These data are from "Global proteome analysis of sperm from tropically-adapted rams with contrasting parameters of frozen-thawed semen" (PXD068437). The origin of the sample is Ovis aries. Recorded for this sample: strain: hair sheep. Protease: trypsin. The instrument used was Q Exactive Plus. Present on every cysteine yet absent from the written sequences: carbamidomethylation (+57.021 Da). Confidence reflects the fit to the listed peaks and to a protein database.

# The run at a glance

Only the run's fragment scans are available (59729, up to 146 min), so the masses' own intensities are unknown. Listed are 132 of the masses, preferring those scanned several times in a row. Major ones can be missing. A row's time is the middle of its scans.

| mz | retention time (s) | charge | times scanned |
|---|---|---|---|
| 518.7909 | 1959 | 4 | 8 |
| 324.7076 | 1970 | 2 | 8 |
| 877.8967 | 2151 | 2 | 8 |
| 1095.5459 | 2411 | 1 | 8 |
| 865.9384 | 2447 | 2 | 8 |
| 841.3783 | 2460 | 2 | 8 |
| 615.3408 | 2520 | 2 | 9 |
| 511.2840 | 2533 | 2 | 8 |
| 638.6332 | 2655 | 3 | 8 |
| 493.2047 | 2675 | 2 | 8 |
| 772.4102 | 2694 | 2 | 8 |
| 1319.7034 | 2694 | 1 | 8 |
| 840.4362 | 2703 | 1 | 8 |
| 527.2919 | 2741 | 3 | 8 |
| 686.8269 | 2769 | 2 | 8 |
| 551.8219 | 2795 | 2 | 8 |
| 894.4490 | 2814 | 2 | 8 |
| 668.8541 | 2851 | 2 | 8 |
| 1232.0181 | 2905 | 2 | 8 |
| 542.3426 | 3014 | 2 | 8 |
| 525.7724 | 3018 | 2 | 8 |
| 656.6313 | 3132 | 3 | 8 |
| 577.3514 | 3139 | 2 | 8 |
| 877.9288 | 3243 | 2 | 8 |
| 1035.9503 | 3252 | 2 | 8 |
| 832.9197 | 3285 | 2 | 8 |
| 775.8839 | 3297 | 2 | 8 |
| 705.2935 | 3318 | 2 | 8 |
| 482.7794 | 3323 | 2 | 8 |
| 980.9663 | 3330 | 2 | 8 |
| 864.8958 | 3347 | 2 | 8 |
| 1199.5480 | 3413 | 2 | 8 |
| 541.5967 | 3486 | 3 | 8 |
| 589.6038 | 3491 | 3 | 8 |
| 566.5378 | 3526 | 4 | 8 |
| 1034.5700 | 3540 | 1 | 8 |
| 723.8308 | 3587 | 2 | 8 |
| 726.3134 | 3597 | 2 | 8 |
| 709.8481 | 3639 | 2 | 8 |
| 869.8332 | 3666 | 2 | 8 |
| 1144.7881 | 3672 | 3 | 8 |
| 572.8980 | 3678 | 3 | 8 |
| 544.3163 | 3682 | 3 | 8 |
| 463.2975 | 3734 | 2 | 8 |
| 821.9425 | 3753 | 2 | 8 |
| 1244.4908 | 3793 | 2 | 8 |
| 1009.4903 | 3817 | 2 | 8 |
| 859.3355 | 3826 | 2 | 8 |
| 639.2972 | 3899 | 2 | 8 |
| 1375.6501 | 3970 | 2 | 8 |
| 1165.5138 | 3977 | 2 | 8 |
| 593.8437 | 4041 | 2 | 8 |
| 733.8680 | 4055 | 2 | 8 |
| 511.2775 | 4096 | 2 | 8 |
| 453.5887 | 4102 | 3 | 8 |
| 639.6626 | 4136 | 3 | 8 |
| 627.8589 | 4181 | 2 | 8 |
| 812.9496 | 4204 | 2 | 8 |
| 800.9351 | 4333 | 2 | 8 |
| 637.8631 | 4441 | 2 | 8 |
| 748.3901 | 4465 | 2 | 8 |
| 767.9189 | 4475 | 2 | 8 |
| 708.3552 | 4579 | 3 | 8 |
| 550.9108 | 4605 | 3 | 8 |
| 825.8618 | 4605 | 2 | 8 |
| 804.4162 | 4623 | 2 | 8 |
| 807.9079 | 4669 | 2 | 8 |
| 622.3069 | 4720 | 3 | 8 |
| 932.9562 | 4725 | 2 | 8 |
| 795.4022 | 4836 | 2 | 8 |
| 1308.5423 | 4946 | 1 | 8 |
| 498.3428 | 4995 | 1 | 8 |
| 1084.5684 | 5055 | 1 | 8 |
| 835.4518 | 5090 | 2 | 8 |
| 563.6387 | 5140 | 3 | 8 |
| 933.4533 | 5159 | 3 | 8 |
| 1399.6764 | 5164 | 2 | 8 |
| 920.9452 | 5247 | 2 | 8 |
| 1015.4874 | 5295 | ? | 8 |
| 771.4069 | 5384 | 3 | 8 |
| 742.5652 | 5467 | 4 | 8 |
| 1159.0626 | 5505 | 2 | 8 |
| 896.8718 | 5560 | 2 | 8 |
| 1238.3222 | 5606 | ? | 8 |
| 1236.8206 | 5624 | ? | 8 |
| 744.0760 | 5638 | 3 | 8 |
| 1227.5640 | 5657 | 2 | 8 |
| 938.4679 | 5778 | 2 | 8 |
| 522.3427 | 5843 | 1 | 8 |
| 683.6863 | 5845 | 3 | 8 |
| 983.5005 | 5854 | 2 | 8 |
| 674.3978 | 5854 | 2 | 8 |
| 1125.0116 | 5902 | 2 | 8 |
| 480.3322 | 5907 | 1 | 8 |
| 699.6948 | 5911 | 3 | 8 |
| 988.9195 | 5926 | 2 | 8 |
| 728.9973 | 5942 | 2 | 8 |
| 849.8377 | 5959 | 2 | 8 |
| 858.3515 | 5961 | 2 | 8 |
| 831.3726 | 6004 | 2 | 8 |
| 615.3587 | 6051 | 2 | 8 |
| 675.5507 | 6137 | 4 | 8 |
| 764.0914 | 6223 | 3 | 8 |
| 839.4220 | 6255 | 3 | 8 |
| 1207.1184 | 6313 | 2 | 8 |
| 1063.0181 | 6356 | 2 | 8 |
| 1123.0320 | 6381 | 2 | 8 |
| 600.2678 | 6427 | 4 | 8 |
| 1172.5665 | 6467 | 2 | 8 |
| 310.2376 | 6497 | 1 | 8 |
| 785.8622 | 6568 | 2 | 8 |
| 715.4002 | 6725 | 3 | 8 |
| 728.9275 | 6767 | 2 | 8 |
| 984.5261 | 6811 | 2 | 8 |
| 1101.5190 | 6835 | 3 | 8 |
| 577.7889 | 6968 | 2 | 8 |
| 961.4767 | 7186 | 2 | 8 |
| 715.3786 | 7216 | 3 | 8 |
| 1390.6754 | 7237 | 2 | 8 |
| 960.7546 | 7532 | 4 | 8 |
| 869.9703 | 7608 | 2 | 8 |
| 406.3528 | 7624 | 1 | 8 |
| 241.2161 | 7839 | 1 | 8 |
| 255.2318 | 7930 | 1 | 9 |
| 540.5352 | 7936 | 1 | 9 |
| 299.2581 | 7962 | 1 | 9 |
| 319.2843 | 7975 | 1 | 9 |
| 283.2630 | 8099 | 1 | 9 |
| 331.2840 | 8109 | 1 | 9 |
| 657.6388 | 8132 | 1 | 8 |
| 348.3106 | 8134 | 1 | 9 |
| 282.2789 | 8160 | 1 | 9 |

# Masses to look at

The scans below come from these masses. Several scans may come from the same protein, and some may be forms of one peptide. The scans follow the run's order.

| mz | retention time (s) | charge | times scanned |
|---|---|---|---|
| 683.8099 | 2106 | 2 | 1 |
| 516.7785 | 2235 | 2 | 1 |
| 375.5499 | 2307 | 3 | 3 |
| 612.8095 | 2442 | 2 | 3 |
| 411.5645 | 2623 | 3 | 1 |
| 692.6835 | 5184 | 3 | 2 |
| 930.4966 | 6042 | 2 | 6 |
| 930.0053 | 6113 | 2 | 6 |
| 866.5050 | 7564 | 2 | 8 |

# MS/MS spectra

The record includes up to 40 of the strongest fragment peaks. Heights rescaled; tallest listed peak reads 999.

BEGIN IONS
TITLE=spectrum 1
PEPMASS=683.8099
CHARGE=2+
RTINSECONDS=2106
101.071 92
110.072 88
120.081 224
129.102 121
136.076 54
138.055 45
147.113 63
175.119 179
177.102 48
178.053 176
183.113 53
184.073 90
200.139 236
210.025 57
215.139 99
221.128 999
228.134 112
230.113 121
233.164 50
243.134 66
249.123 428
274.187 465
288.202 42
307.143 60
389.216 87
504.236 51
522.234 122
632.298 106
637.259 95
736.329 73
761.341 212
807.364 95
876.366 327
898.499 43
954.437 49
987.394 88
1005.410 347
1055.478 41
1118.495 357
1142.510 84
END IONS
Assigned peaks: 101.071 [immonium Q], 120.081 [immonium F], 175.119 [y1], 215.139 [internal LE-CO], 221.128 [a2], 243.134 [internal LE], 249.123 [b2], 274.187 [y2], 389.216 [y3], 504.236 [y4], 632.298 [y5], 761.341 [y6], 876.366 [y7], 987.394 [y8-H2O], 1005.410 [y8], 1118.495 [y9]
Proposed sequence: TFLEDEQDDVR
How sure: 99%
Protein: Maestro heat like repeat family member 2B (MROH2B, A0AC11B5U8)

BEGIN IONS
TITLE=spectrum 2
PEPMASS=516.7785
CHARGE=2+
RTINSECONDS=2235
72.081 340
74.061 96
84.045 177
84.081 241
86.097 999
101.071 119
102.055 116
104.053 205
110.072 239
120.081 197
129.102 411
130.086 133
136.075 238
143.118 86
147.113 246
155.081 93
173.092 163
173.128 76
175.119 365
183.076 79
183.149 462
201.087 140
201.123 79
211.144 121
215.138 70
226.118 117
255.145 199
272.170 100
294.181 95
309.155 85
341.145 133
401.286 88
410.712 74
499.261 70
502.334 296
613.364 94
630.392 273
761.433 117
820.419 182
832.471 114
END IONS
Assigned peaks: 74.061 [immonium T], 84.045 [immonium E-H2O], 86.097 [immonium L/I], 101.071 [immonium Q], 102.055 [a1], 104.053 [immonium M], 173.092 [a2], 175.119 [y1], 183.076 [b2-H2O], 201.087 [b2], 215.138 [internal TL], 401.286 [y3], 502.334 [y4], 613.364 [y5-NH3], 630.392 [y5], 761.433 [y6], 832.471 [y7]
Proposed sequence: EAAMQTLLR
How sure: 99%
Protein: Maestro heat like repeat family member 2B (MROH2B, A0AC11B5U8)

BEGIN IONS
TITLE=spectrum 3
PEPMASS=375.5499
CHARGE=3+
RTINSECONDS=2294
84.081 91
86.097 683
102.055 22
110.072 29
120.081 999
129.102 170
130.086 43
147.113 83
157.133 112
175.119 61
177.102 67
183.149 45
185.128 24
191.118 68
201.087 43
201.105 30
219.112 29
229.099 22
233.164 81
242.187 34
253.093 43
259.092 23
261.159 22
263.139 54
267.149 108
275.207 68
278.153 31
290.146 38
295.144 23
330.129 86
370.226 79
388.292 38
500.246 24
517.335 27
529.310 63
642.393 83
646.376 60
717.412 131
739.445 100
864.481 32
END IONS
Assigned peaks: 84.081 [immonium K-NH3], 86.097 [immonium L/I], 102.055 [immonium E], 120.081 [immonium F], 129.102 [y1-H2O], 130.086 [y1-NH3], 147.113 [y1], 191.118 [internal FA-CO], 201.087 [internal AE], 219.112 [internal FA], 233.164 [a2], 242.187 [internal IK], 259.092 [internal EE], 261.159 [b2], 267.149 [internal FF-CO], 275.207 [y2], 295.144 [internal FF], 330.129 [internal AEE], 388.292 [y3], 517.335 [y4], 646.376 [y5], 717.412 [y6], 864.481 [y7]
Proposed sequence: IFFAEEIKK
How sure: 99%
Protein: Maestro heat like repeat family member 2B (MROH2B, A0AC11B5U8)

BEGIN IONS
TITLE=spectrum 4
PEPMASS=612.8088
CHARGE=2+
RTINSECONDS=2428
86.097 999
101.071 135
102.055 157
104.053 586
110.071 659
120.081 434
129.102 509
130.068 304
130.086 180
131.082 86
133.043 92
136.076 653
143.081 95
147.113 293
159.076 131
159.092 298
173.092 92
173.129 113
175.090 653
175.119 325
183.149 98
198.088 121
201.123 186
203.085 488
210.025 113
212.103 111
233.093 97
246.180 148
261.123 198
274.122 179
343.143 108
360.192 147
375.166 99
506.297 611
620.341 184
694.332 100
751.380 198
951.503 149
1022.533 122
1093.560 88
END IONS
Assigned peaks: 86.097 [immonium L/I], 104.053 [immonium M], 129.102 [y1-H2O], 130.086 [y1-NH3], 131.082 [internal AS-CO], 136.076 [immonium Y], 143.081 [internal AA], 147.113 [y1], 159.076 [internal AS], 173.129 [internal SL-CO], 175.090 [a2], 201.123 [internal SL], 203.085 [b2], 212.103 [internal NP], 246.180 [y2], 261.123 [internal PY], 274.122 [b3], 343.143 [b4-H2O], 360.192 [internal PYV], 375.166 [internal NPY], 506.297 [y4], 620.341 [y5], 751.380 [y6], 951.503 [y8], 1022.533 [y9]
Proposed sequence: MAASLMNPYVK
How sure: 99%
Protein: ATP synthase peripheral stalk subunit OSCP, mitochondrial (JEQ12_001161, A0A836D8K3)

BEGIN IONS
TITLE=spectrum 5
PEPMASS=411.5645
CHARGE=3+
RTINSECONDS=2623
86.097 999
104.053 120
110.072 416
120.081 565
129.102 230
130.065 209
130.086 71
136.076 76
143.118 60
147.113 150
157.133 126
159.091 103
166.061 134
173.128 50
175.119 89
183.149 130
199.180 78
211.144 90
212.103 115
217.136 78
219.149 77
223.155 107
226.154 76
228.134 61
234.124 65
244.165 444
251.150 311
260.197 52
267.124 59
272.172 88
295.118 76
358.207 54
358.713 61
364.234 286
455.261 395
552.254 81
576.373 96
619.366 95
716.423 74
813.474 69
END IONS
Assigned peaks: 86.097 [immonium L/I], 110.072 [immonium H], 129.102 [y1-H2O], 130.086 [y1-NH3], 147.113 [y1], 159.091 [immonium W], 199.180 [a2], 212.103 [internal PN], 223.155 [internal LH-CO], 226.154 [y2-H2O], 228.134 [y4^2], 244.165 [y2], 251.150 [internal LH], 358.207 [y3], 364.234 [b3], 455.261 [y4], 552.254 [internal HLWD]
Proposed sequence: LLHLWDPNPK
How sure: 95%
Protein: Maestro heat like repeat family member 2B (MROH2B, A0AC11B5U8)

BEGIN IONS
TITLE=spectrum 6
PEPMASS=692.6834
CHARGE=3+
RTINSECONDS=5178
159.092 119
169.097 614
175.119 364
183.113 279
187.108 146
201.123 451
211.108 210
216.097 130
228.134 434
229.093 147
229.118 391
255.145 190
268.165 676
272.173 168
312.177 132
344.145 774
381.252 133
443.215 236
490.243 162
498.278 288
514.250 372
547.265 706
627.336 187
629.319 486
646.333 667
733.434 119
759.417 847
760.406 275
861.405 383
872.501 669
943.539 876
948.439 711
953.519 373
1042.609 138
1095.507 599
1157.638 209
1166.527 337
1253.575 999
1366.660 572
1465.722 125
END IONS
Assigned peaks: 175.119 [y1], 211.108 [b2-NH3], 228.134 [b2], 268.165 [internal PAV], 312.177 [y2], 381.252 [internal PAVI], 498.278 [y4], 629.319 [y5], 861.405 [y7], 948.439 [y8], 1095.507 [y9], 1253.575 [y11], 1366.660 [y12], 1465.722 [y13]
Proposed sequence: LNNTPAVISAFSTMMSVHR
How sure: 99%
Protein: ATP synthase peripheral stalk subunit OSCP, mitochondrial (JEQ12_001161, A0A836D8K3)

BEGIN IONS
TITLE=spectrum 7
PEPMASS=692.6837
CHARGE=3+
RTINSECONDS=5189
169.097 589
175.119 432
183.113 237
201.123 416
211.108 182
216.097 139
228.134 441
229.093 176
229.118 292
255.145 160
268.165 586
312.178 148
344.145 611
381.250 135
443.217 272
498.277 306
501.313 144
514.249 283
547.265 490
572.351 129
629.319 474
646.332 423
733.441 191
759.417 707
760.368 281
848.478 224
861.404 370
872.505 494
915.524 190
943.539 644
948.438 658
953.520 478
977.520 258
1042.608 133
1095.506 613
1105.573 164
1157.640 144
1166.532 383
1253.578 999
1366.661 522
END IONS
The same precursor as scan 6 and at about the same time. The peaks in common include that scan's y2, y4, y5, y7, y8, y9, y11 and y12.
Assigned peaks: 169.097 [internal PA], 175.119 [y1], 183.113 [internal IS-H2O], 201.123 [internal IS], 211.108 [b2-NH3], 216.097 [internal NT], 228.134 [b2], 229.093 [internal NN], 268.165 [internal PAV], 312.178 [y2], 381.250 [internal PAVI], 498.277 [y4], 629.319 [y5], 861.404 [y7], 948.438 [y8], 1095.506 [y9], 1166.532 [y10], 1253.578 [y11], 1366.661 [y12]
Proposed sequence: LNNTPAVISAFSTMMSVHR
How sure: 99%
Protein: ATP synthase peripheral stalk subunit OSCP, mitochondrial (JEQ12_001161, A0A836D8K3)

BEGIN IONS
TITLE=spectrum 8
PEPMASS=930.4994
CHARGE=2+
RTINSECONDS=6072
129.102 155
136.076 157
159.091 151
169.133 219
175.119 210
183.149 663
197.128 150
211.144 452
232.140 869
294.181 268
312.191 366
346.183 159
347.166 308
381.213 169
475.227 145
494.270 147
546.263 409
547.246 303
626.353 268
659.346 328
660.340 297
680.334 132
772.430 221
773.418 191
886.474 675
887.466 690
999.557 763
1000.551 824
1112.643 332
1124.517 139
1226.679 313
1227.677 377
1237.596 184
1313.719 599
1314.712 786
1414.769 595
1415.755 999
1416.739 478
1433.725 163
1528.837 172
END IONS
Assigned peaks: 175.119 [y1], 183.149 [internal PL-CO], 211.144 [internal PL], 232.140 [y2], 294.181 [internal PLT-H2O], 312.191 [internal PLT], 346.183 [y3], 475.227 [y4], 546.263 [y5], 659.346 [y6], 772.430 [y7], 886.474 [y8], 999.557 [y9], 1112.643 [y10], 1227.677 [y11], 1415.755 [y13], 1528.837 [y14]
Proposed sequence: FSPLTSN(deam)LINLLAENGR
How sure: 75%
Alternative assignments: none of these, probability 25%
Protein: ATP synthase peripheral stalk subunit OSCP, mitochondrial (JEQ12_001161, A0A836D8K3), if the peptide is right

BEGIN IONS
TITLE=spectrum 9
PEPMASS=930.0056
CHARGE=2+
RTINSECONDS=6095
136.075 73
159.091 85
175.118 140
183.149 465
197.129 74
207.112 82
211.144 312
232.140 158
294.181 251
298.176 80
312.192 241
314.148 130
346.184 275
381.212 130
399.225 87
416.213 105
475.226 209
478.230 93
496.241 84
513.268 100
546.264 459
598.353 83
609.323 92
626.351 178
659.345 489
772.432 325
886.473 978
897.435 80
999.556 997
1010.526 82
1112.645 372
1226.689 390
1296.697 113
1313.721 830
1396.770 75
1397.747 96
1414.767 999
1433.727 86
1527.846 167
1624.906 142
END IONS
Assigned peaks: 175.118 [y1], 183.149 [internal PL-CO], 207.112 [a2], 211.144 [internal PL], 232.140 [y2], 294.181 [internal PLT-H2O], 298.176 [internal SPL], 312.192 [internal PLT], 314.148 [b3-H2O], 346.184 [y3], 399.225 [internal SPLT], 416.213 [internal LTSN], 475.226 [y4], 513.268 [internal PLTSN], 546.264 [y5], 626.351 [internal PLTSNL], 659.345 [y6], 772.432 [y7], 886.473 [y8], 999.556 [y9], 1112.645 [y10], 1226.689 [y11], 1396.770 [y13-H2O], 1397.747 [y13-NH3], 1414.767 [y13], 1527.846 [y14], 1624.906 [y15]
Proposed sequence: FSPLTSNLINLLAENGR
How sure: 99%
Protein: ATP synthase peripheral stalk subunit OSCP, mitochondrial (JEQ12_001161, A0A836D8K3)

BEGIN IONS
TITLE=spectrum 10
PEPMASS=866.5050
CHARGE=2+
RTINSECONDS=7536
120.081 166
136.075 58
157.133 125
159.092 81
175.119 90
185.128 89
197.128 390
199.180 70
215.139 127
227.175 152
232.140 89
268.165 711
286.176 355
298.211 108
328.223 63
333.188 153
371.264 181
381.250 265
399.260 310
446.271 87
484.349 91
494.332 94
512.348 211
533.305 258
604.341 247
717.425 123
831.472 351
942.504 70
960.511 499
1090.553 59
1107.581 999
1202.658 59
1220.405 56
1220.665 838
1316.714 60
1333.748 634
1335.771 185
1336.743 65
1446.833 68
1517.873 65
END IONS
Assigned peaks: 120.081 [immonium F], 157.133 [internal AI-CO], 175.119 [y1], 185.128 [internal AI], 197.128 [b2-H2O], 199.180 [internal IL-CO], 215.139 [b2], 227.175 [internal IL], 232.140 [y2], 268.165 [b3-H2O], 286.176 [b3], 298.211 [internal AIL], 333.188 [y3], 371.264 [a4], 381.250 [b4-H2O], 399.260 [b4], 446.271 [y4], 484.349 [a5], 494.332 [b5-H2O], 512.348 [b5], 533.305 [y5], 604.341 [y6], 717.425 [y7], 831.472 [y8], 942.504 [y9-H2O], 960.511 [y9], 1090.553 [y10-NH3], 1107.581 [y10], 1202.658 [y11-H2O], 1220.665 [y11], 1316.714 [y12-NH3], 1333.748 [y12], 1446.833 [y13], 1517.873 [y14]
Proposed sequence: LTAILLFENLASLTGR
How sure: 99%
Protein: Maestro heat like repeat family member 2B (MROH2B, A0AC11B5U8)

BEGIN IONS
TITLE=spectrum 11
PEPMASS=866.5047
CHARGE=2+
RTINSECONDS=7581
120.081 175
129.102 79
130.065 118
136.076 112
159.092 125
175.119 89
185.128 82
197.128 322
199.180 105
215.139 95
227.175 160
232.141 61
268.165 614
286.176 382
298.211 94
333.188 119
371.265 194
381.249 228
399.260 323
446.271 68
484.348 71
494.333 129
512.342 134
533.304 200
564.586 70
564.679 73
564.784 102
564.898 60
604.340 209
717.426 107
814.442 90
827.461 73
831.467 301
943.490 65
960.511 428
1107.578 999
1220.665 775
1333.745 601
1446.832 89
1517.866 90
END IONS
The same precursor as scan 10. Shared peaks include that scan's y7, y8, y9, y10, y11, y12, y13 and y14.
Assigned peaks: 120.081 [immonium F], 175.119 [y1], 185.128 [internal AI], 197.128 [b2-H2O], 199.180 [internal IL-CO], 215.139 [b2], 227.175 [internal IL], 232.141 [y2], 268.165 [b3-H2O], 286.176 [b3], 298.211 [internal AIL], 333.188 [y3], 371.265 [a4], 381.249 [b4-H2O], 399.260 [b4], 446.271 [y4], 484.348 [a5], 494.333 [b5-H2O], 512.342 [b5], 533.304 [y5], 604.340 [y6], 717.426 [y7], 814.442 [y8-NH3], 831.467 [y8], 943.490 [y9-NH3], 960.511 [y9], 1107.578 [y10], 1220.665 [y11], 1333.745 [y12], 1446.832 [y13], 1517.866 [y14]
Proposed sequence: LTAILLFENLASLTGR
How sure: 99%
Protein: Maestro heat like repeat family member 2B (MROH2B, A0AC11B5U8)

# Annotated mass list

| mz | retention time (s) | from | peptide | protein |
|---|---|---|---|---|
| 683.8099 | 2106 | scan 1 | TFLEDEQDDVR | MROH2B |
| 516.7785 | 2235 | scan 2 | EAAMQTLLR | MROH2B |
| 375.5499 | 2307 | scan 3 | IFFAEEIKK | MROH2B |
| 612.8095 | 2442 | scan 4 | MAASLMNPYVK | ATP synthase peripheral stalk subunit OSCP, mitochondrial (A0A836D8K3) |
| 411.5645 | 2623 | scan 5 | LLHLWDPNPK | MROH2B |
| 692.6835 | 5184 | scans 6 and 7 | LNNTPAVISAFSTMMSVHR | ATP synthase peripheral stalk subunit OSCP, mitochondrial (A0A836D8K3) |
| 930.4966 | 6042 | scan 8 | FSPLTSN(deam)LINLLAENGR (uncertain) | ATP synthase peripheral stalk subunit OSCP, mitochondrial (A0A836D8K3), if the peptide is right |
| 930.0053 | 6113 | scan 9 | FSPLTSNLINLLAENGR | ATP synthase peripheral stalk subunit OSCP, mitochondrial (A0A836D8K3) |
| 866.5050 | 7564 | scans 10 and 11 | LTAILLFENLASLTGR | MROH2B |

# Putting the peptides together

- Scans 1, 2, 3, 5, 10 and 11: 5 peptides of Maestro heat like repeat family member 2B (MROH2B, A0AC11B5U8). These scans cover residues 1394-1420, 1424-1432, 1438-1447 and 1569-1577 of its 1586 residues.
- Scans 4, 6, 7 and 9: 3 peptides of ATP synthase peripheral stalk subunit OSCP, mitochondrial (JEQ12_001161, A0A836D8K3). These scans cover residues 74-84 and 101-136 of its 213 residues. Scan 8 may belong here too.